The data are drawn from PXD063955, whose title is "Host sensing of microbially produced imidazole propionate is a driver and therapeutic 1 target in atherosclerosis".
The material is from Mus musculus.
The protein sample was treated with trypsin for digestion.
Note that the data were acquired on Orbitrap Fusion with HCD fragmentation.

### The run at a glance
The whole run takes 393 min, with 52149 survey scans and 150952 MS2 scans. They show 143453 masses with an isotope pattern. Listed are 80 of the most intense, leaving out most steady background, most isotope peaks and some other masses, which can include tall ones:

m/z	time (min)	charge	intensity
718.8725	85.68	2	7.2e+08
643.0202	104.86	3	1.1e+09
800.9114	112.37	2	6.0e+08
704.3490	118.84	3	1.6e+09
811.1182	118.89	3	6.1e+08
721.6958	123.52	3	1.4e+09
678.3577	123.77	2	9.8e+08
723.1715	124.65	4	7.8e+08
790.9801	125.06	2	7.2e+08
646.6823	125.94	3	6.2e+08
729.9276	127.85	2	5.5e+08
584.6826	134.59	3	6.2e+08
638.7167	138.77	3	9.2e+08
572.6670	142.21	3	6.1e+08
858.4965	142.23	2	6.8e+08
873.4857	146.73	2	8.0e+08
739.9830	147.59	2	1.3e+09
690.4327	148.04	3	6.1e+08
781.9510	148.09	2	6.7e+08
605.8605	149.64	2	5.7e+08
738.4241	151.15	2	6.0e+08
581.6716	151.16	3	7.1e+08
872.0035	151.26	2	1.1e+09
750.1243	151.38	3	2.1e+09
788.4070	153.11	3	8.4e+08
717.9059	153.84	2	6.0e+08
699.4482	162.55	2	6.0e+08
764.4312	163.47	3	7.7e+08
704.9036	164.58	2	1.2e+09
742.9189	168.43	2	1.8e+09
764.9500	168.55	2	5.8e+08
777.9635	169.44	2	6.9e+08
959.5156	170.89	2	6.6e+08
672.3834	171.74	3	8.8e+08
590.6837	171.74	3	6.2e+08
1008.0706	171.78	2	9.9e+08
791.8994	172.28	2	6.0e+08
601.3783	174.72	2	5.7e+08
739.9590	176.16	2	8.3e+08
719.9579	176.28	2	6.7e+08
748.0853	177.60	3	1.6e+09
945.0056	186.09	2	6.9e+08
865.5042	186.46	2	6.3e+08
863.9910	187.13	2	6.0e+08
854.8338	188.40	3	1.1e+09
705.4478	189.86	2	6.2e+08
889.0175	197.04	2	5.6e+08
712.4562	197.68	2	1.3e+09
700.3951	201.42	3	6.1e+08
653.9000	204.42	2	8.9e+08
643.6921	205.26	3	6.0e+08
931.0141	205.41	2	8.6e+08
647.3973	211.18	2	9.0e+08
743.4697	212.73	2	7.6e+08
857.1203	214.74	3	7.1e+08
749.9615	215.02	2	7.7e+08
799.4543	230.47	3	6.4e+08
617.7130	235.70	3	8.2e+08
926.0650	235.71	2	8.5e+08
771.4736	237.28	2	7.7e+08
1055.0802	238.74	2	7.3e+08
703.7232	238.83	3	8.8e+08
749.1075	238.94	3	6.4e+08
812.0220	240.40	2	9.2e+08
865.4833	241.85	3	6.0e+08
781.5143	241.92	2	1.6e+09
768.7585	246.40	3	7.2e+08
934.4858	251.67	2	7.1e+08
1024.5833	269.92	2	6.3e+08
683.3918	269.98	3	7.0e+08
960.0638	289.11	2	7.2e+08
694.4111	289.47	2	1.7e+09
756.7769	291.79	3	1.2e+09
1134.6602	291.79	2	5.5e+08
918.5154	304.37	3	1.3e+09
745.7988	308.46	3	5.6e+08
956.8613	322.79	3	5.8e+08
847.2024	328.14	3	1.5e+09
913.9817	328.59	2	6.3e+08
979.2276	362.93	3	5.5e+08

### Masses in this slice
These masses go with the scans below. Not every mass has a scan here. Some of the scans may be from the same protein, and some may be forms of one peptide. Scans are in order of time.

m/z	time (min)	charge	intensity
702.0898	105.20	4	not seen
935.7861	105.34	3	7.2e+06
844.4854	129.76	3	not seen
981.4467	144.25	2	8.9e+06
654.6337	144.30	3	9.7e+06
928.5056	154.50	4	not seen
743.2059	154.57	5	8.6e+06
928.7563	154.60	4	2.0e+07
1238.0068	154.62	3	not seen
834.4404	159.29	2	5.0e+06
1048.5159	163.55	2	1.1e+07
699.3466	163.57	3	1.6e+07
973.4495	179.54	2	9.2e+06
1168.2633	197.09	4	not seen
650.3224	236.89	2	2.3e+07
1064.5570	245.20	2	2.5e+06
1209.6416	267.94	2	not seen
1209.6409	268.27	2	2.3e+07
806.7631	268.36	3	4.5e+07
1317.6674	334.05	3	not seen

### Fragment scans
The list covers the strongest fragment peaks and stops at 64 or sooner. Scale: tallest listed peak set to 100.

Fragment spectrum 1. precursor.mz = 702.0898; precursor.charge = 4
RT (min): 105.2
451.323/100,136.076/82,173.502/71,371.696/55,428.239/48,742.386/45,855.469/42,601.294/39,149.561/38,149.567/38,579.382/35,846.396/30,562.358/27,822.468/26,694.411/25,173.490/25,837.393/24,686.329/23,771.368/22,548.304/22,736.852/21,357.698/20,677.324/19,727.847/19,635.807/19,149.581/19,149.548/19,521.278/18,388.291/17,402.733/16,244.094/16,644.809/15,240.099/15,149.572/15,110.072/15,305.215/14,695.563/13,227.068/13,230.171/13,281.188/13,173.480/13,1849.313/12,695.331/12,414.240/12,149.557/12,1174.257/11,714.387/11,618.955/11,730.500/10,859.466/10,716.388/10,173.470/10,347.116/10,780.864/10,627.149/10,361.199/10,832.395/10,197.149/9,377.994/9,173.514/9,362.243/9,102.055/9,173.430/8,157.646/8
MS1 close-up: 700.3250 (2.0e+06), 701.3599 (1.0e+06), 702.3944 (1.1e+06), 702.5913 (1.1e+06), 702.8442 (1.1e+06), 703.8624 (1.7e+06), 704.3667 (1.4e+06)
Sequence: (+304.21)-QDGHLWC(+57.02)STTSNYEQDQK(+304.21), 0.99
Interpreted peaks:
451.323/100 <y1>,136.076/82 <imm(Y)>,173.502/71 <?>,371.696/55 <b4(2+)>,428.239/48 <b5(2+)>,742.386/45 <b4>,855.469/42 <b5>,601.294/39 <b7(2+)>,149.561/38 <?>,149.567/38 <?>,579.382/35 <y2>,846.396/30 <b12(2+)>,562.358/27 <y2-NH3>,822.468/26 <y4>,694.411/25 <y3>,173.490/25 <?>,837.393/24 <b12-H2O(2+)>,686.329/23 <b9-H2O(2+)>,771.368/22 <?>,548.304/22 <b2>,736.852/21 <b10-H2O(2+)>,357.698/20 <?>,677.324/19 <?>,727.847/19 <?>,635.807/19 <b8-H2O(2+)>,149.581/19 <?>,149.548/19 <?>,521.278/18 <b6(2+)>,388.291/17 <?>,402.733/16 <y4-H2O(2+)>,244.094/16 <int(QD)>,644.809/15 <b8(2+)>,240.099/15 <?>,149.572/15 <?>,110.072/15 <imm(H)>,305.215/14 <cleaved tag>,695.563/13 <?>,227.068/13 <?>,230.171/13 <?>,281.188/13 <?>,173.480/13 <?>,1849.313/12 <?>,695.331/12 <b9(2+)>,414.240/12 <?>,149.557/12 <?>,1174.257/11 <?>,714.387/11 <a4>,618.955/11 <?>,730.500/10 <?>,859.466/10 <?>,716.388/10 <?>,173.470/10 <?>,347.116/10 <?>,780.864/10 <b11-NH3(2+)>,627.149/10 <?>,361.199/10 <?>,832.395/10 <?>,197.149/9 <?>,377.994/9 <?>,173.514/9 <?>,362.243/9 <?>,102.055/9 <imm(E)>,173.430/8 <?>,157.646/8 <?>

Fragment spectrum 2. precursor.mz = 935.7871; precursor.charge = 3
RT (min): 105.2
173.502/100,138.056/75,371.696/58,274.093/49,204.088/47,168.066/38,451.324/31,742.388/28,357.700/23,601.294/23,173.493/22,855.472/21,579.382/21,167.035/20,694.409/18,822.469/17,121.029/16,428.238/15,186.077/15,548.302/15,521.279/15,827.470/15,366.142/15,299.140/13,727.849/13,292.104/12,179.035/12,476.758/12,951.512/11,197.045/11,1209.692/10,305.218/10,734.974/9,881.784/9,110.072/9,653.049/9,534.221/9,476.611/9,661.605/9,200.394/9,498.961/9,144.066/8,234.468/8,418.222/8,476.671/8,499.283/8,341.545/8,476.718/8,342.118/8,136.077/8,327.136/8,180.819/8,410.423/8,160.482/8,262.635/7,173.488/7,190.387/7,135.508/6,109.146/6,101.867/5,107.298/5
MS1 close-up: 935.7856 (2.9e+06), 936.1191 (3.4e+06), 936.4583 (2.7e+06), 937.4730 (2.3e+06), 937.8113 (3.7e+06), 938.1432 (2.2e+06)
Same neutral mass as scan 1, in a different charge state and at about the same time. The peaks in common include scan 1's b5, b5(2+), b6(2+), b7(2+), y1, y2, y3 and y4.
Sequence: (+304.21)-QDGHLWC(+57.02)STTSNYEQDQK(+304.21), 0.99
Interpreted peaks:
173.502/100 <?>,138.056/75 <?>,371.696/58 <b4(2+)>,274.093/49 <?>,204.088/47 <?>,168.066/38 <?>,451.324/31 <y1>,742.388/28 <b4>,357.700/23 <?>,601.294/23 <b7(2+)>,173.493/22 <?>,855.472/21 <b5>,579.382/21 <y2>,167.035/20 <?>,694.409/18 <y3>,822.469/17 <y4>,121.029/16 <?>,428.238/15 <b5(2+)>,186.077/15 <?>,548.302/15 <b2>,521.279/15 <b6(2+)>,827.470/15 <a5>,366.142/15 <?>,299.140/13 <?>,727.849/13 <?>,292.104/12 <?>,179.035/12 <?>,476.758/12 <?>,951.512/11 <y5>,197.045/11 <?>,1209.692/10 <?>,305.218/10 <cleaved tag>,734.974/9 <?>,881.784/9 <?>,110.072/9 <imm(H)>,653.049/9 <?>,534.221/9 <?>,476.611/9 <?>,661.605/9 <?>,200.394/9 <?>,498.961/9 <?>,144.066/8 <?>,234.468/8 <?>,418.222/8 <?>,476.671/8 <?>,499.283/8 <?>,341.545/8 <?>,476.718/8 <?>,342.118/8 <?>,136.077/8 <imm(Y)>,327.136/8 <?>,180.819/8 <?>,410.423/8 <?>,160.482/8 <?>,262.635/7 <?>,173.488/7 <?>,190.387/7 <?>,135.508/6 <?>,109.146/6 <?>,101.867/5 <?>,107.298/5 <?>

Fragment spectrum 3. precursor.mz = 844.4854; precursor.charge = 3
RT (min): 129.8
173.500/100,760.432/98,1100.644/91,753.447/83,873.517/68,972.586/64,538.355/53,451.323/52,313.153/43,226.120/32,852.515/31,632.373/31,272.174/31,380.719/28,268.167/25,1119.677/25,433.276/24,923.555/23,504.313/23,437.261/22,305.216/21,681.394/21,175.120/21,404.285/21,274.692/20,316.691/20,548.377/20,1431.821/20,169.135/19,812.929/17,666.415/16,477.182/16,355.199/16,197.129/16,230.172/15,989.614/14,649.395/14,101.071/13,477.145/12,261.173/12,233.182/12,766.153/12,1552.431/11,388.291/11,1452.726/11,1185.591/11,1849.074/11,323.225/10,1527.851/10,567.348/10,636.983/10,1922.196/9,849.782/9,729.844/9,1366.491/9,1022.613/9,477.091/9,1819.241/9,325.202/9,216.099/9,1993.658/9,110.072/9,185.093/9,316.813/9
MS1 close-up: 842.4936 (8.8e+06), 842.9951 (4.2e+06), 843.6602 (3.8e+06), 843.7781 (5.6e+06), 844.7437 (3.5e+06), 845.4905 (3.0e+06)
Sequence: (+304.21)-QAQQIVQPQSPVAVSQSK(+304.21), 0.99
Interpreted peaks:
173.500/100 <?>,760.432/98 <b4>,1100.644/91 <b7>,753.447/83 <y4>,873.517/68 <b5>,972.586/64 <b6>,538.355/53 <y2>,451.323/52 <y1>,313.153/43 <int(PQS)>,226.120/32 <int(QP)>,852.515/31 <y5>,632.373/31 <b3>,272.174/31 <?>,380.719/28 <?>,268.167/25 <int(PVA)>,1119.677/25 <y8>,433.276/24 <b1>,923.555/23 <y6>,504.313/23 <b2>,437.261/22 <?>,305.216/21 <cleaved tag>,681.394/21 <?>,175.120/21 <?>,404.285/21 <?>,274.692/20 <?>,316.691/20 <?>,548.377/20 <?>,1431.821/20 <y11>,169.135/19 <int(PV-CO)>,812.929/17 <?>,666.415/16 <y3>,477.182/16 <?>,355.199/16 <int(SPVA)>,197.129/16 <int(PV)>,230.172/15 <?>,989.614/14 <?>,649.395/14 <?>,101.071/13 <imm(Q)>,477.145/12 <?>,261.173/12 <?>,233.182/12 <?>,766.153/12 <?>,1552.431/11 <?>,388.291/11 <?>,1452.726/11 <?>,1185.591/11 <?>,1849.074/11 <?>,323.225/10 <?>,1527.851/10 <?>,567.348/10 <?>,636.983/10 <?>,1922.196/9 <?>,849.782/9 <?>,729.844/9 <?>,1366.491/9 <?>,1022.613/9 <y7>,477.091/9 <?>,1819.241/9 <?>,325.202/9 <?>,216.099/9 <int(QS)>,1993.658/9 <?>,110.072/9 <?>,185.093/9 <int(SP)>,316.813/9 <?>

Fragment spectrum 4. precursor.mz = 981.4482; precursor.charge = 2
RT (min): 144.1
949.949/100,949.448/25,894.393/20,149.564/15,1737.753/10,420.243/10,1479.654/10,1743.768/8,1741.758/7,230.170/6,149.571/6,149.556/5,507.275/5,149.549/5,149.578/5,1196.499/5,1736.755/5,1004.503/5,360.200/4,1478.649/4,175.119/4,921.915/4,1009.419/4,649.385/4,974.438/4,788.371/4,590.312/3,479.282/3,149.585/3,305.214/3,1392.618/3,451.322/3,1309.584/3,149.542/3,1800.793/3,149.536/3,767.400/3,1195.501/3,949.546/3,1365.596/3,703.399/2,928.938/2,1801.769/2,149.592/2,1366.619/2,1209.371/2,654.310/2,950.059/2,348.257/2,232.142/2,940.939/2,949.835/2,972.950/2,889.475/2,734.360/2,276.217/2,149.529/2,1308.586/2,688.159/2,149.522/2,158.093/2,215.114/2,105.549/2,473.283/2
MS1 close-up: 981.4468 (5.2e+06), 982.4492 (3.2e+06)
Sequence: (+304.21)-DSM(+15.99)IWDC(+57.02)TC(+57.02)IGAGR, 0.99
Interpreted peaks:
949.949/100 <?>,949.448/25 <parent-CH4SO(2+)>,894.393/20 <y8>,149.564/15 <?>,1737.753/10 <?>,420.243/10 <b1>,1479.654/10 <?>,1743.768/8 <?>,1741.758/7 <?>,230.170/6 <?>,149.571/6 <?>,149.556/5 <?>,507.275/5 <b2>,149.549/5 <?>,149.578/5 <?>,1196.499/5 <?>,1736.755/5 <?>,1004.503/5 <b6-CH4SO>,360.200/4 <y4>,1478.649/4 <y13-CH4SO>,175.119/4 <y1>,921.915/4 <?>,1009.419/4 <y9>,649.385/4 <?>,974.438/4 <?>,788.371/4 <?>,590.312/3 <b3-CH4SO>,479.282/3 <a2>,149.585/3 <?>,305.214/3 <cleaved tag>,1392.618/3 <?>,451.322/3 <?>,1309.584/3 <y11 iso1>,149.542/3 <?>,1800.793/3 <?>,149.536/3 <?>,767.400/3 <b4>,1195.501/3 <y10>,949.546/3 <?>,1365.596/3 <?>,703.399/2 <b4-CH4SO>,928.938/2 <?>,1801.769/2 <?>,149.592/2 <?>,1366.619/2 <?>,1209.371/2 <?>,654.310/2 <b3>,950.059/2 <?>,348.257/2 <?>,232.142/2 <y2>,940.939/2 <?>,949.835/2 <?>,972.950/2 <?>,889.475/2 <b5-CH4SO>,734.360/2 <y7>,276.217/2 <?>,149.529/2 <?>,1308.586/2 <y11>,688.159/2 <?>,149.522/2 <?>,158.093/2 <y1-NH3>,215.114/2 <y2-NH3>,105.549/2 <?>,473.283/2 <y5>

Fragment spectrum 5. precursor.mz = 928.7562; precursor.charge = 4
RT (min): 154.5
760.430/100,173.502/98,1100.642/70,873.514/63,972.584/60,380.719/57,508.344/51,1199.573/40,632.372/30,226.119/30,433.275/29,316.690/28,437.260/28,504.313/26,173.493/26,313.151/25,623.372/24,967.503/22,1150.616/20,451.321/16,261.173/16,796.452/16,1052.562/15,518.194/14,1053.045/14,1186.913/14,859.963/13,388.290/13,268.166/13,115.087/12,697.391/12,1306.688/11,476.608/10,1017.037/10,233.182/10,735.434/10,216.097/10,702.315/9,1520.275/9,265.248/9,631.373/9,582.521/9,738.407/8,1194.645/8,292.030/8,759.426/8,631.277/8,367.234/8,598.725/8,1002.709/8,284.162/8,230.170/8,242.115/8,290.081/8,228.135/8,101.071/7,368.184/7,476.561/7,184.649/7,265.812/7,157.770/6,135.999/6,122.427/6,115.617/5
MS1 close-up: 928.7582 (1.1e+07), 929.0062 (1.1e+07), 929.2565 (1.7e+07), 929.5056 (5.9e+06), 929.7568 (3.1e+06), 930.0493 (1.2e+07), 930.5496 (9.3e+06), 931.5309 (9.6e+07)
Relative to scan 3, this peptide measures about 1180.56 Da heavier. The peaks in common include that scan's b1, b2, b3, b4, b5, b6, b7 and y1.
Sequence: (+304.21)-QAQQIVQPQSPVAVSQSK(+304.21)PGC(+57.02)FDN(+0.98)GK(+304.21), 0.99
Interpreted peaks:
760.430/100 <b4>,173.502/98 <?>,1100.642/70 <b7>,873.514/63 <b5>,972.584/60 <b6>,380.719/57 <?>,508.344/51 <y2>,1199.573/40 <y8>,632.372/30 <b3>,226.119/30 <int(QP)>,433.275/29 <b1>,316.690/28 <?>,437.260/28 <?>,504.313/26 <b2>,173.493/26 <?>,313.151/25 <int(PQS)>,623.372/24 <y3>,967.503/22 <y12(2+)>,1150.616/20 <y16(2+)>,451.321/16 <y1>,261.173/16 <?>,796.452/16 <?>,1052.562/15 <y14(2+)>,518.194/14 <?>,1053.045/14 <?>,1186.913/14 <?>,859.963/13 <y10(2+)>,388.290/13 <?>,268.166/13 <int(PVA)>,115.087/12 <?>,697.391/12 <?>,1306.688/11 <y19(2+)>,476.608/10 <?>,1017.037/10 <y13(2+)>,233.182/10 <?>,735.434/10 <int(SQSK(+304.21))>,216.097/10 <int(QS)>,702.315/9 <?>,1520.275/9 <?>,265.248/9 <?>,631.373/9 <?>,582.521/9 <?>,738.407/8 <?>,1194.645/8 <?>,292.030/8 <?>,759.426/8 <?>,631.277/8 <?>,367.234/8 <int(PVAV)>,598.725/8 <?>,1002.709/8 <?>,284.162/8 <int(SPV)>,230.170/8 <?>,242.115/8 <?>,290.081/8 <?>,228.135/8 <int(VQ)>,101.071/7 <imm(Q)>,368.184/7 <?>,476.561/7 <?>,184.649/7 <?>,265.812/7 <?>,157.770/6 <?>,135.999/6 <?>,122.427/6 <?>,115.617/5 <?>

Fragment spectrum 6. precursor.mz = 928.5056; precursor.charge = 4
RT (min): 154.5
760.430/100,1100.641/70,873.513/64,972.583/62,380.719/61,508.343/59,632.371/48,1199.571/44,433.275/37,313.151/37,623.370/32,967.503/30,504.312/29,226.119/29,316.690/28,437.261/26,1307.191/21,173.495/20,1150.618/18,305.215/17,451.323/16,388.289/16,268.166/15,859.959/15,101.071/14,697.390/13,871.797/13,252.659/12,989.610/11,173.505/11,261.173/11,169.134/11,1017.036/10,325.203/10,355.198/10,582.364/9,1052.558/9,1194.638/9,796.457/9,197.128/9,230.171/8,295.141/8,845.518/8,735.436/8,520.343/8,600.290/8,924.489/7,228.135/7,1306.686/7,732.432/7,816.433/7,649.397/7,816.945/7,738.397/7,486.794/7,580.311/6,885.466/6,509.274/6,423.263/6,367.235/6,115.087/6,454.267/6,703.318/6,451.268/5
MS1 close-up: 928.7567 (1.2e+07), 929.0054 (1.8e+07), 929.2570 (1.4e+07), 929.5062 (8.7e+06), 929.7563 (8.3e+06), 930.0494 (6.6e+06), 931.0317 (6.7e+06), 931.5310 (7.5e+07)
Against scan 5, this peptide measures about 1.00 Da lighter. Shared peaks include that scan's b2, b3, b4, b5, b6, b7, y1 and y2.
Sequence: (+304.21)-QAQQIVQPQSPVAVSQSK(+304.21)PGC(+57.02)FDNGK(+304.21), 0.85 / none of these, 0.15
Interpreted peaks:
760.430/100 <b4>,1100.641/70 <b7>,873.513/64 <b5>,972.583/62 <b6>,380.719/61 <?>,508.343/59 <y2>,632.371/48 <b3>,1199.571/44 <?>,433.275/37 <b1>,313.151/37 <int(PQS)>,623.370/32 <?>,967.503/30 <?>,504.312/29 <b2>,226.119/29 <?>,316.690/28 <?>,437.261/26 <?>,1307.191/21 <?>,173.495/20 <?>,1150.618/18 <?>,305.215/17 <cleaved tag>,451.323/16 <y1>,388.289/16 <?>,268.166/15 <int(PVA)>,859.959/15 <?>,101.071/14 <imm(Q)>,697.390/13 <?>,871.797/13 <?>,252.659/12 <?>,989.610/11 <?>,173.505/11 <?>,261.173/11 <?>,169.134/11 <?>,1017.036/10 <?>,325.203/10 <?>,355.198/10 <int(SPVA)>,582.364/9 <?>,1052.558/9 <?>,1194.638/9 <?>,796.457/9 <?>,197.128/9 <?>,230.171/8 <?>,295.141/8 <int(PQS-H2O)>,845.518/8 <a5>,735.436/8 <int(SQSK(+304.21))>,520.343/8 <?>,600.290/8 <?>,924.489/7 <?>,228.135/7 <?>,1306.686/7 <?>,732.432/7 <a4>,816.433/7 <?>,649.397/7 <?>,816.945/7 <?>,738.397/7 <?>,486.794/7 <?>,580.311/6 <int(PQSPVA)>,885.466/6 <?>,509.274/6 <int(PQSPV)>,423.263/6 <?>,367.235/6 <int(PVAV)>,115.087/6 <?>,454.267/6 <int(PVAVS)>,703.318/6 <?>,451.268/5 <?>

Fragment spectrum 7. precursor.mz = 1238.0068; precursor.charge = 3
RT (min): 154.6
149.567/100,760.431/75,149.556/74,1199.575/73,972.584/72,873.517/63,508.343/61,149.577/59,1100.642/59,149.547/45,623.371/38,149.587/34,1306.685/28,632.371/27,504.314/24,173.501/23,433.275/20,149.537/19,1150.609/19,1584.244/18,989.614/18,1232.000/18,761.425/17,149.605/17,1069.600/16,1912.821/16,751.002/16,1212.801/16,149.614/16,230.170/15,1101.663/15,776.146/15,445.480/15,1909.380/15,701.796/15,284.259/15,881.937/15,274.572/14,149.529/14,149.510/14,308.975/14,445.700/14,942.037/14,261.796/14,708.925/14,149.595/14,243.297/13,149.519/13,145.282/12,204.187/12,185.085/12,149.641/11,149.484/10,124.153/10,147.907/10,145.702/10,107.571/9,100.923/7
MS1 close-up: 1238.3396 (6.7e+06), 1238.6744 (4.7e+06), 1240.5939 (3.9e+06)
Same neutral mass as scan 5, at another charge and at about the same time. Shared peaks include scan 5's b5, b6, b7, y2, y3, y8, y16(2+) and y19(2+).
Sequence: (+304.21)-QAQQIVQPQSPVAVSQSK(+304.21)PGC(+57.02)FDN(+0.98)GK(+304.21), 0.90
Interpreted peaks:
149.567/100 <?>,760.431/75 <b4>,149.556/74 <?>,1199.575/73 <y8>,972.584/72 <b6>,873.517/63 <b5>,508.343/61 <y2>,149.577/59 <?>,1100.642/59 <b7>,149.547/45 <?>,623.371/38 <y3>,149.587/34 <?>,1306.685/28 <y19(2+)>,632.371/27 <b3>,504.314/24 <b2>,173.501/23 <?>,433.275/20 <b1>,149.537/19 <?>,1150.609/19 <y16(2+)>,1584.244/18 <?>,989.614/18 <?>,1232.000/18 <parent-H2O(3+)>,761.425/17 <?>,149.605/17 <?>,1069.600/16 <?>,1912.821/16 <?>,751.002/16 <?>,1212.801/16 <?>,149.614/16 <?>,230.170/15 <?>,1101.663/15 <?>,776.146/15 <?>,445.480/15 <?>,1909.380/15 <?>,701.796/15 <?>,284.259/15 <?>,881.937/15 <?>,274.572/14 <?>,149.529/14 <?>,149.510/14 <?>,308.975/14 <?>,445.700/14 <?>,942.037/14 <?>,261.796/14 <?>,708.925/14 <?>,149.595/14 <?>,243.297/13 <?>,149.519/13 <?>,145.282/12 <?>,204.187/12 <?>,185.085/12 <?>,149.641/11 <?>,149.484/10 <?>,124.153/10 <?>,147.907/10 <?>,145.702/10 <?>,107.571/9 <?>,100.923/7 <?>

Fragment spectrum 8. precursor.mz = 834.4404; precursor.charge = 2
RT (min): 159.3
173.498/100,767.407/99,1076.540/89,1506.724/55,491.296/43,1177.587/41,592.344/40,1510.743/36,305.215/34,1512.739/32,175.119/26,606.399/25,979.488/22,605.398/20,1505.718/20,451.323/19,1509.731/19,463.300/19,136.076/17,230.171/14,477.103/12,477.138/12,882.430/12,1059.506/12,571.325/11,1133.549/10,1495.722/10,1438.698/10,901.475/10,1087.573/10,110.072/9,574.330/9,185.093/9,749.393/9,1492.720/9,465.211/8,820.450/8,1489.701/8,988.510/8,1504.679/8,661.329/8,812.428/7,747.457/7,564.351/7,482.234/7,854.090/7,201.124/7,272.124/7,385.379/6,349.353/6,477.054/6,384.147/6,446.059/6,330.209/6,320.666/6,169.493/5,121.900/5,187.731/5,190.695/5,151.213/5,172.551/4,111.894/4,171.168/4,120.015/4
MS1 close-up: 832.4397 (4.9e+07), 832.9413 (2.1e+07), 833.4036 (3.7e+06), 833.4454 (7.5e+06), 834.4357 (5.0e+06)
Sequence: (+304.21)-WTPPDSVVSGYR, 0.99
Interpreted peaks:
173.498/100 <?>,767.407/99 <y7>,1076.540/89 <y10>,1506.724/55 <?>,491.296/43 <b1>,1177.587/41 <y11>,592.344/40 <b2>,1510.743/36 <?>,305.215/34 <cleaved tag>,1512.739/32 <?>,175.119/26 <y1>,606.399/25 <?>,979.488/22 <y9>,605.398/20 <?>,1505.718/20 <?>,451.323/19 <?>,1509.731/19 <?>,463.300/19 <a1>,136.076/17 <imm(Y)>,230.171/14 <?>,477.103/12 <?>,477.138/12 <?>,882.430/12 <y8>,1059.506/12 <y10-NH3>,571.325/11 <?>,1133.549/10 <?>,1495.722/10 <?>,1438.698/10 <?>,901.475/10 <b5>,1087.573/10 <b7>,110.072/9 <?>,574.330/9 <b2-H2O>,185.093/9 <?>,749.393/9 <y7-H2O>,1492.720/9 <?>,465.211/8 <y4-NH3>,820.450/8 <?>,1489.701/8 <?>,988.510/8 <b6>,1504.679/8 <?>,661.329/8 <?>,812.428/7 <?>,747.457/7 <?>,564.351/7 <a2>,482.234/7 <y4>,854.090/7 <?>,201.124/7 <?>,272.124/7 <?>,385.379/6 <?>,349.353/6 <?>,477.054/6 <?>,384.147/6 <?>,446.059/6 <?>,330.209/6 <?>,320.666/6 <?>,169.493/5 <?>,121.900/5 <?>,187.731/5 <?>,190.695/5 <?>,151.213/5 <?>,172.551/4 <?>,111.894/4 <?>,171.168/4 <?>,120.015/4 <?>

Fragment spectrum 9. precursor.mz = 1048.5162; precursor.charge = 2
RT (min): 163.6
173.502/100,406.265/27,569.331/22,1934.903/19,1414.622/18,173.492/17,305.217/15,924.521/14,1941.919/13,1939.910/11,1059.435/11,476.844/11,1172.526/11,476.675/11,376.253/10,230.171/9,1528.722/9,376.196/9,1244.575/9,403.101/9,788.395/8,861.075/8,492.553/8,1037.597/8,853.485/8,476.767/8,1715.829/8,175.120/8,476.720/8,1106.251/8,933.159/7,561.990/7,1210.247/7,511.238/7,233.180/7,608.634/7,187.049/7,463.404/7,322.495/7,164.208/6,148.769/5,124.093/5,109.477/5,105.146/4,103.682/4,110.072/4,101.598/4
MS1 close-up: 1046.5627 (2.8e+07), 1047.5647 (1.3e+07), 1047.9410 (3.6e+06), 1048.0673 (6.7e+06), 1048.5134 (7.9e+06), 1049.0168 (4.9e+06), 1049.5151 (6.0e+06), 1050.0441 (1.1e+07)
Sequence: (+304.21)-TYLGNALVC(+57.02)TC(+57.02)YGGSR, 0.99
Interpreted peaks:
173.502/100 <?>,406.265/27 <b1>,569.331/22 <b2>,1934.903/19 <?>,1414.622/18 <y13>,173.492/17 <?>,305.217/15 <cleaved tag>,924.521/14 <b6>,1941.919/13 <?>,1939.910/11 <?>,1059.435/11 <y9>,476.844/11 <?>,1172.526/11 <y10>,476.675/11 <?>,376.253/10 <?>,230.171/9 <?>,1528.722/9 <?>,376.196/9 <y4>,1244.575/9 <?>,403.101/9 <?>,788.395/8 <?>,861.075/8 <?>,492.553/8 <?>,1037.597/8 <b7>,853.485/8 <b5>,476.767/8 <?>,1715.829/8 <?>,175.120/8 <y1>,476.720/8 <?>,1106.251/8 <?>,933.159/7 <?>,561.990/7 <?>,1210.247/7 <?>,511.238/7 <?>,233.180/7 <?>,608.634/7 <?>,187.049/7 <?>,463.404/7 <?>,322.495/7 <?>,164.208/6 <?>,148.769/5 <?>,124.093/5 <?>,109.477/5 <?>,105.146/4 <?>,103.682/4 <?>,110.072/4 <?>,101.598/4 <?>

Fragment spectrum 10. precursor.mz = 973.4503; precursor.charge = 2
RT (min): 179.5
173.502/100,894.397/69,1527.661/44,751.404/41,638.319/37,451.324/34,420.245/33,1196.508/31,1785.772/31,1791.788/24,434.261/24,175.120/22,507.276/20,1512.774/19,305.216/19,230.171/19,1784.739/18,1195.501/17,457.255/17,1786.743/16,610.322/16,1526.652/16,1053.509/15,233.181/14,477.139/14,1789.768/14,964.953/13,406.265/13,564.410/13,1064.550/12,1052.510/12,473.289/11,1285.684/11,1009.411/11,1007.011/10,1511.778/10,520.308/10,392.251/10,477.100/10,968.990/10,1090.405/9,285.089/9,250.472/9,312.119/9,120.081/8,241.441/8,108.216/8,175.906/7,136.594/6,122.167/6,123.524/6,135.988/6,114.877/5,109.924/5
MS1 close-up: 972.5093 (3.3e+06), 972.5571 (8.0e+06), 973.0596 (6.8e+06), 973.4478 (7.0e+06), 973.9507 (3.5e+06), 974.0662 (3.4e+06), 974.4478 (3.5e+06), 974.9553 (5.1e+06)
Compared with scan 4, the neutral mass is about 16.00 Da lighter. Recurring here: scan 4's b1, b2, y1, y5, y8 and y10. Moved by the same mass: scan 4's b3 to 638.32, b4 to 751.40.
Sequence: (+304.21)-DSMIWDC(+57.02)TC(+57.02)IGAGR, 0.99
Interpreted peaks:
173.502/100 <?>,894.397/69 <y8>,1527.661/44 <?>,751.404/41 <b4>,638.319/37 <b3>,451.324/34 <?>,420.245/33 <b1>,1196.508/31 <?>,1785.772/31 <?>,1791.788/24 <?>,434.261/24 <?>,175.120/22 <y1>,507.276/20 <b2>,1512.774/19 <?>,305.216/19 <cleaved tag>,230.171/19 <?>,1784.739/18 <?>,1195.501/17 <y10>,457.255/17 <?>,1786.743/16 <?>,610.322/16 <a3>,1526.652/16 <y13>,1053.509/15 <b6 iso1>,233.181/14 <?>,477.139/14 <?>,1789.768/14 <?>,964.953/13 <parent-NH3(2+)>,406.265/13 <?>,564.410/13 <?>,1064.550/12 <?>,1052.510/12 <b6>,473.289/11 <y5>,1285.684/11 <?>,1009.411/11 <?>,1007.011/10 <?>,1511.778/10 <?>,520.308/10 <?>,392.251/10 <a1>,477.100/10 <?>,968.990/10 <?>,1090.405/9 <?>,285.089/9 <?>,250.472/9 <?>,312.119/9 <?>,120.081/8 <?>,241.441/8 <?>,108.216/8 <?>,175.906/7 <?>,136.594/6 <?>,122.167/6 <?>,123.524/6 <?>,135.988/6 <?>,114.877/5 <?>,109.924/5 <?>

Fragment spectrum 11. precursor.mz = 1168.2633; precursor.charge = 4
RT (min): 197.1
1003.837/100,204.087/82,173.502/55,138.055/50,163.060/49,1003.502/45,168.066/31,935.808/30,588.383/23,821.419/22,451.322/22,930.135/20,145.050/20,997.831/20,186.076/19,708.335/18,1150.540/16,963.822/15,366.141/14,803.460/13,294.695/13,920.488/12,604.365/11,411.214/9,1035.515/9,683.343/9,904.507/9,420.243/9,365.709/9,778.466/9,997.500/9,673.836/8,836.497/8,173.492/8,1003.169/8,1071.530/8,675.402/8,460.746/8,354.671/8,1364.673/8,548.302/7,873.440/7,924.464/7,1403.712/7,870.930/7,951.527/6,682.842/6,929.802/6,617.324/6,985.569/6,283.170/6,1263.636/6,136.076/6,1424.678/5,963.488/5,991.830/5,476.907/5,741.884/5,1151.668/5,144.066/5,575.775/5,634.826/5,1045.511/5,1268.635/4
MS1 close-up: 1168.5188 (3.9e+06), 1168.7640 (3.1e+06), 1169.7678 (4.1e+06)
Sequence: (+304.21)-DQC(+57.02)IVDDITYNVN(+1864.63)DTFHK(+304.21), 0.90
Interpreted peaks:
1003.837/100 <Y1(3+) iso1>,204.087/82 <HexNAc oxonium>,173.502/55 <?>,138.055/50 <HexNAc fragment oxonium>,163.060/49 <?>,1003.502/45 <Y1(3+)>,168.066/31 <HexNAc-2H2O oxonium>,935.808/30 <Y0(3+)>,588.383/23 <y2>,821.419/22 <b4>,451.322/22 <y1>,930.135/20 <?>,145.050/20 <?>,997.831/20 <?>,186.076/19 <HexNAc-H2O oxonium>,708.335/18 <b3>,1150.540/16 <b7>,963.822/15 <?>,366.141/14 <HexHexNAc oxonium>,803.460/13 <?>,294.695/13 <y2(2+)>,920.488/12 <b5>,604.365/11 <?>,411.214/9 <?>,1035.515/9 <b6>,683.343/9 <?>,904.507/9 <?>,420.243/9 <b1>,365.709/9 <?>,778.466/9 <?>,997.500/9 <?>,673.836/8 <?>,836.497/8 <y4>,173.492/8 <?>,1003.169/8 <?>,1071.530/8 <?>,675.402/8 <?>,460.746/8 <?>,354.671/8 <?>,1364.673/8 <b9>,548.302/7 <b2>,873.440/7 <?>,924.464/7 <?>,1403.712/7 <?>,870.930/7 <?>,951.527/6 <y5>,682.842/6 <?>,929.802/6 <?>,617.324/6 <?>,985.569/6 <?>,283.170/6 <?>,1263.636/6 <b8>,136.076/6 <imm(Y)>,1424.678/5 <?>,963.488/5 <?>,991.830/5 <?>,476.907/5 <?>,741.884/5 <?>,1151.668/5 <?>,144.066/5 <HexNAc fragment oxonium>,575.775/5 <?>,634.826/5 <?>,1045.511/5 <?>,1268.635/4 <?>

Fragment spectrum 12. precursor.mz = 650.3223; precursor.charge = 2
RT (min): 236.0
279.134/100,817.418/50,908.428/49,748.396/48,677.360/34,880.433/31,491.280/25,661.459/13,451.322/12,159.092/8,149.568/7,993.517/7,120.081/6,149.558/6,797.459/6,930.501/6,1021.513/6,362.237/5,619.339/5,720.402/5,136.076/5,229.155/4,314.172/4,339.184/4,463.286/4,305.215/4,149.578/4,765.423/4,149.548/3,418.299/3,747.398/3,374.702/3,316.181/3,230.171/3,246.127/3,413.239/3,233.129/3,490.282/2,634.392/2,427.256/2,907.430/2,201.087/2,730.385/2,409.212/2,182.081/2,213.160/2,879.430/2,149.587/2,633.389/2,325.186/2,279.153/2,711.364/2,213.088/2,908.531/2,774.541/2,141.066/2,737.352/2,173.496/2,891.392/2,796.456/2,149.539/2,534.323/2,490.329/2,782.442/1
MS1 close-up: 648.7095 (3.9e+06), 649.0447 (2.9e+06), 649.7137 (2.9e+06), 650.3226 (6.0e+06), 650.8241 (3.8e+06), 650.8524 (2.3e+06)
Sequence: (+304.21)-GEWAC(+57.02)IPY, 0.99
Interpreted peaks:
279.134/100 <y2>,817.418/50 <?>,908.428/49 <b5>,748.396/48 <b4>,677.360/34 <b3>,880.433/31 <a5>,491.280/25 <b2>,661.459/13 <?>,451.322/12 <?>,159.092/8 <imm(W)>,149.568/7 <?>,993.517/7 <a6>,120.081/6 <?>,149.558/6 <?>,797.459/6 <?>,930.501/6 <?>,1021.513/6 <b6>,362.237/5 <b1>,619.339/5 <?>,720.402/5 <a4>,136.076/5 <imm(Y)>,229.155/4 <?>,314.172/4 <?>,339.184/4 <?>,463.286/4 <a2>,305.215/4 <cleaved tag>,149.578/4 <?>,765.423/4 <?>,149.548/3 <?>,418.299/3 <?>,747.398/3 <?>,374.702/3 <?>,316.181/3 <?>,230.171/3 <?>,246.127/3 <?>,413.239/3 <?>,233.129/3 <?>,490.282/2 <?>,634.392/2 <?>,427.256/2 <?>,907.430/2 <?>,201.087/2 <?>,730.385/2 <b4-H2O>,409.212/2 <?>,182.081/2 <y1>,213.160/2 <?>,879.430/2 <?>,149.587/2 <?>,633.389/2 <?>,325.186/2 <?>,279.153/2 <?>,711.364/2 <?>,213.088/2 <?>,908.531/2 <?>,774.541/2 <?>,141.066/2 <?>,737.352/2 <?>,173.496/2 <?>,891.392/2 <?>,796.456/2 <?>,149.539/2 <?>,534.323/2 <?>,490.329/2 <?>,782.442/1 <?>

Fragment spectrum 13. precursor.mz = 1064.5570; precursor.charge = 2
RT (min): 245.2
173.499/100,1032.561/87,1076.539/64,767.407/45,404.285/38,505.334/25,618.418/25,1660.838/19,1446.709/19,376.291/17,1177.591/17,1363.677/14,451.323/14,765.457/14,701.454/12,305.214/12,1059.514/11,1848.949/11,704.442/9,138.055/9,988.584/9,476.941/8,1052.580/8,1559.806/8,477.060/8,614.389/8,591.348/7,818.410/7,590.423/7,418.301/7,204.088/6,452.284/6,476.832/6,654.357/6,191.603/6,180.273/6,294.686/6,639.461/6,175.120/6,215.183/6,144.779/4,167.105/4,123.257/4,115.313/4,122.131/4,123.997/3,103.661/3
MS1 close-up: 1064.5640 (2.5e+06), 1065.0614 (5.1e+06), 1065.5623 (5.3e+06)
Compared with scan 8, this peptide measures about 460.23 Da heavier. Shared peaks include that scan's y1, y7, y10 and y11. Moved by the same mass: that scan's b2 to 1052.58 (b6 here).
Sequence: (+304.21)-VTIM(+15.99)WTPPDSVVSGYR, 0.99
Interpreted peaks:
173.499/100 <?>,1032.561/87 <parent-CH4SO(2+)>,1076.539/64 <y10>,767.407/45 <y7>,404.285/38 <b1>,505.334/25 <b2>,618.418/25 <b3>,1660.838/19 <y15-CH4SO>,1446.709/19 <y13-CH4SO>,376.291/17 <a1>,1177.591/17 <y11>,1363.677/14 <y12>,451.323/14 <?>,765.457/14 <b4>,701.454/12 <b4-CH4SO>,305.214/12 <cleaved tag>,1059.514/11 <y10-NH3>,1848.949/11 <?>,704.442/9 <?>,138.055/9 <?>,988.584/9 <b6-CH4SO>,476.941/8 <?>,1052.580/8 <b6>,1559.806/8 <?>,477.060/8 <?>,614.389/8 <?>,591.348/7 <?>,818.410/7 <?>,590.423/7 <a3>,418.301/7 <?>,204.088/6 <?>,452.284/6 <?>,476.832/6 <?>,654.357/6 <?>,191.603/6 <?>,180.273/6 <?>,294.686/6 <?>,639.461/6 <?>,175.120/6 <y1>,215.183/6 <?>,144.779/4 <?>,167.105/4 <?>,123.257/4 <?>,115.313/4 <?>,122.131/4 <?>,123.997/3 <?>,103.661/3 <?>

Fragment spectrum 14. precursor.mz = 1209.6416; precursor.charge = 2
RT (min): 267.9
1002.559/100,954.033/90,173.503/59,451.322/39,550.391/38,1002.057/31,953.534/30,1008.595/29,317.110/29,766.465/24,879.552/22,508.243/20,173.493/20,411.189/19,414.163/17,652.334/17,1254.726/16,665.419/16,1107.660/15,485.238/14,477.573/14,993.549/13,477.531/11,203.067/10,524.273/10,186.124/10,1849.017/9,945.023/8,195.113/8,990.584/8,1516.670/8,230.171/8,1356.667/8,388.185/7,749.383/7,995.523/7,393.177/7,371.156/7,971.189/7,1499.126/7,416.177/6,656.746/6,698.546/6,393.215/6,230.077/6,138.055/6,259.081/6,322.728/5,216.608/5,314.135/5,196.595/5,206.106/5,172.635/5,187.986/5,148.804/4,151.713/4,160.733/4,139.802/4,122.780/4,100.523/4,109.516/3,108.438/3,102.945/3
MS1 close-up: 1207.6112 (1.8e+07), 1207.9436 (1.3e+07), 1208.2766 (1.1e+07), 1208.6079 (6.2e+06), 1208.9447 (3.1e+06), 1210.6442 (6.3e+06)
Sequence: SDNVPPPTDLQFVELTDVK(+304.21), 0.99
Interpreted peaks:
1002.559/100 <?>,954.033/90 <?>,173.503/59 <?>,451.322/39 <y1>,550.391/38 <y2>,1002.057/31 <y15(2+)>,953.534/30 <y14(2+)>,1008.595/29 <y6>,317.110/29 <b3>,766.465/24 <y4>,879.552/22 <y5>,508.243/20 <int(PPPTD)>,173.493/20 <?>,411.189/19 <int(PPTD)>,414.163/17 <?>,652.334/17 <int(PPTDLQ)>,1254.726/16 <y8>,665.419/16 <y3>,1107.660/15 <y7>,485.238/14 <?>,477.573/14 <?>,993.549/13 <y15-NH3(2+)>,477.531/11 <?>,203.067/10 <b2>,524.273/10 <int(PPTDL)>,186.124/10 <?>,1849.017/9 <?>,945.023/8 <y14-NH3(2+)>,195.113/8 <?>,990.584/8 <y6-H2O>,1516.670/8 <?>,230.171/8 <?>,1356.667/8 <?>,388.185/7 <a4>,749.383/7 <?>,995.523/7 <?>,393.177/7 <?>,371.156/7 <?>,971.189/7 <?>,1499.126/7 <?>,416.177/6 <b4>,656.746/6 <?>,698.546/6 <?>,393.215/6 <int(PPPT)>,230.077/6 <?>,138.055/6 <?>,259.081/6 <?>,322.728/5 <?>,216.608/5 <?>,314.135/5 <int(PTD)>,196.595/5 <?>,206.106/5 <?>,172.635/5 <?>,187.986/5 <?>,148.804/4 <?>,151.713/4 <?>,160.733/4 <?>,139.802/4 <?>,122.780/4 <?>,100.523/4 <?>,109.516/3 <?>,108.438/3 <?>,102.945/3 <?>

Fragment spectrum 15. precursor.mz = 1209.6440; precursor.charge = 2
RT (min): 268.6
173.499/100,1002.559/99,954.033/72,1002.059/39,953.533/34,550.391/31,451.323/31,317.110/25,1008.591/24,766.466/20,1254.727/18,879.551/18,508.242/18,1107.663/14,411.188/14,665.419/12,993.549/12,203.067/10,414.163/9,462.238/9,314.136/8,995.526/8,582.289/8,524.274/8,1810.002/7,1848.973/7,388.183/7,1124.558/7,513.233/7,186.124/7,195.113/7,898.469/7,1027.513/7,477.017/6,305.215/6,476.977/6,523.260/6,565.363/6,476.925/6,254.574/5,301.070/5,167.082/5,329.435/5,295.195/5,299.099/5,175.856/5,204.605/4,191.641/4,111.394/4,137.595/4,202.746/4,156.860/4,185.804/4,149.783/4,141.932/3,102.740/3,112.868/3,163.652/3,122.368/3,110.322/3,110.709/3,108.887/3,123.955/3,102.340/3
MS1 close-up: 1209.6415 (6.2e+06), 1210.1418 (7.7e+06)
Same precursor as scan 14. The peaks in common include scan 14's y3, y4, y5, y6, y7, y8, y14(2+) and y15(2+).
Sequence: SDNVPPPTDLQFVELTDVK(+304.21), 0.99
Interpreted peaks:
173.499/100 <?>,1002.559/99 <?>,954.033/72 <y14(2+) iso1>,1002.059/39 <y15(2+)>,953.533/34 <y14(2+)>,550.391/31 <y2>,451.323/31 <y1>,317.110/25 <b3>,1008.591/24 <y6>,766.466/20 <y4>,1254.727/18 <y8>,879.551/18 <y5>,508.242/18 <int(PPPTD)>,1107.663/14 <y7>,411.188/14 <int(PPTD)>,665.419/12 <y3>,993.549/12 <y15-NH3(2+)>,203.067/10 <b2>,414.163/9 <?>,462.238/9 <?>,314.136/8 <int(PTD)>,995.526/8 <?>,582.289/8 <?>,524.274/8 <int(PPTDL)>,1810.002/7 <?>,1848.973/7 <?>,388.183/7 <?>,1124.558/7 <?>,513.233/7 <b5>,186.124/7 <?>,195.113/7 <?>,898.469/7 <?>,1027.513/7 <?>,477.017/6 <?>,305.215/6 <cleaved tag>,476.977/6 <?>,523.260/6 <?>,565.363/6 <?>,476.925/6 <?>,254.574/5 <?>,301.070/5 <?>,167.082/5 <?>,329.435/5 <?>,295.195/5 <?>,299.099/5 <b3-H2O>,175.856/5 <?>,204.605/4 <?>,191.641/4 <?>,111.394/4 <?>,137.595/4 <?>,202.746/4 <?>,156.860/4 <?>,185.804/4 <?>,149.783/4 <?>,141.932/3 <?>,102.740/3 <?>,112.868/3 <?>,163.652/3 <?>,122.368/3 <?>,110.322/3 <?>,110.709/3 <?>,108.887/3 <?>,123.955/3 <?>,102.340/3 <?>

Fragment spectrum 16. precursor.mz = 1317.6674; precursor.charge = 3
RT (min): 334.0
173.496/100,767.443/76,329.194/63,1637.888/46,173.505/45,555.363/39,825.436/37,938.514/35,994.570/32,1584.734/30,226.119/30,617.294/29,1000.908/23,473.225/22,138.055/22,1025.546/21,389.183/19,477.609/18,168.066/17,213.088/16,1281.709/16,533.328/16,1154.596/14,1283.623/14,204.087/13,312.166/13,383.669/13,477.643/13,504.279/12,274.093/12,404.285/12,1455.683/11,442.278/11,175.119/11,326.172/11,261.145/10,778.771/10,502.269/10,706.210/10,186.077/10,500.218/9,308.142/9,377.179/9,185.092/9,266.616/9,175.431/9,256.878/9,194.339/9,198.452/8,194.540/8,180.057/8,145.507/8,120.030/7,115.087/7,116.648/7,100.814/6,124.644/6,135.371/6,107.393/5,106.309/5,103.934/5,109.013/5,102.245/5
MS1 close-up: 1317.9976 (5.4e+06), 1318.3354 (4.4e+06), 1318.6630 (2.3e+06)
Sequence: (+304.21)-VEYELSEEGDEPQYLDLPSTATSVNIPDLLPGR, 0.99
Interpreted peaks:
173.496/100 <?>,767.443/76 <y7>,329.194/63 <y3>,1637.888/46 <y16>,173.505/45 <?>,555.363/39 <y5>,825.436/37 <b4>,938.514/35 <b5>,994.570/32 <y9>,1584.734/30 <b11>,226.119/30 <int(PQ)>,617.294/29 <int(PQYLD)>,1000.908/23 <?>,473.225/22 <?>,138.055/22 <?>,1025.546/21 <b6>,389.183/19 <int(PQY)>,477.609/18 <?>,168.066/17 <?>,213.088/16 <int(PD)>,1281.709/16 <y12>,533.328/16 <b2>,1154.596/14 <b7>,1283.623/14 <b8>,204.087/13 <?>,312.166/13 <y3-NH3>,383.669/13 <?>,477.643/13 <?>,504.279/12 <?>,274.093/12 <?>,404.285/12 <b1>,1455.683/11 <b10>,442.278/11 <y4>,175.119/11 <y1>,326.172/11 <int(DLP)>,261.145/10 <?>,778.771/10 <?>,502.269/10 <int(PQYL)>,706.210/10 <?>,186.077/10 <?>,500.218/9 <?>,308.142/9 <?>,377.179/9 <?>,185.092/9 <int(PS)>,266.616/9 <?>,175.431/9 <?>,256.878/9 <?>,194.339/9 <?>,198.452/8 <?>,194.540/8 <?>,180.057/8 <?>,145.507/8 <?>,120.030/7 <?>,115.087/7 <?>,116.648/7 <?>,100.814/6 <?>,124.644/6 <?>,135.371/6 <?>,107.393/5 <?>,106.309/5 <?>,103.934/5 <?>,109.013/5 <?>,102.245/5 <?>

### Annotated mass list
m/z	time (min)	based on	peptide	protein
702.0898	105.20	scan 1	(+304.21)-QDGHLWC(+57.02)STTSNYEQDQK(+304.21)	Fn1
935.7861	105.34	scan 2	(+304.21)-QDGHLWC(+57.02)STTSNYEQDQK(+304.21)	Fn1
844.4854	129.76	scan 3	(+304.21)-QAQQIVQPQSPVAVSQSK(+304.21)	Fn1
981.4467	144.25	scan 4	(+304.21)-DSM(+15.99)IWDC(+57.02)TC(+57.02)IGAGR	Fn1
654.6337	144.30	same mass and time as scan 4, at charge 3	(+304.21)-DSM(+15.99)IWDC(+57.02)TC(+57.02)IGAGR	Fn1
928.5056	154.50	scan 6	(+304.21)-QAQQIVQPQSPVAVSQSK(+304.21)PGC(+57.02)FDNGK(+304.21)	Fn1
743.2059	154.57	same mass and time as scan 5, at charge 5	(+304.21)-QAQQIVQPQSPVAVSQSK(+304.21)PGC(+57.02)FDN(+0.98)GK(+304.21)	Fn1
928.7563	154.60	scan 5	(+304.21)-QAQQIVQPQSPVAVSQSK(+304.21)PGC(+57.02)FDN(+0.98)GK(+304.21)	Fn1
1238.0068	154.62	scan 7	(+304.21)-QAQQIVQPQSPVAVSQSK(+304.21)PGC(+57.02)FDN(+0.98)GK(+304.21)	Fn1
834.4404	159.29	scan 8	(+304.21)-WTPPDSVVSGYR	Fn1
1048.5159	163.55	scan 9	(+304.21)-TYLGNALVC(+57.02)TC(+57.02)YGGSR	Fn1
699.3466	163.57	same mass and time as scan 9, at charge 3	(+304.21)-TYLGNALVC(+57.02)TC(+57.02)YGGSR	Fn1
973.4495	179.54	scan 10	(+304.21)-DSMIWDC(+57.02)TC(+57.02)IGAGR	Fn1
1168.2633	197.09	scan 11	(+304.21)-DQC(+57.02)IVDDITYNVN(+1864.63)DTFHK(+304.21)	Fn1
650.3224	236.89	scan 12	(+304.21)-GEWAC(+57.02)IPY	Fn1
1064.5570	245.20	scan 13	(+304.21)-VTIM(+15.99)WTPPDSVVSGYR	Fn1
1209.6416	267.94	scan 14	SDNVPPPTDLQFVELTDVK(+304.21)	Fn1
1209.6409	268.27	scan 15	SDNVPPPTDLQFVELTDVK(+304.21)	Fn1
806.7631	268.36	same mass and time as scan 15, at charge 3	SDNVPPPTDLQFVELTDVK(+304.21)	Fn1
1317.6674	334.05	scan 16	(+304.21)-VEYELSEEGDEPQYLDLPSTATSVNIPDLLPGR	Fn1

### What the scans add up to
- Scans 1, 2, 3, 4, 5, 6, 7, 8, 9, 10, 11, 12, 13, 14, 15 and 16: 11 peptides of Fibronectin (Fn1, P11276). These scans cover residues 33-58, 69-84, 118-131, 380-397, 504-511, 516-533, 751-783 and 903-937 of its 2477 residues.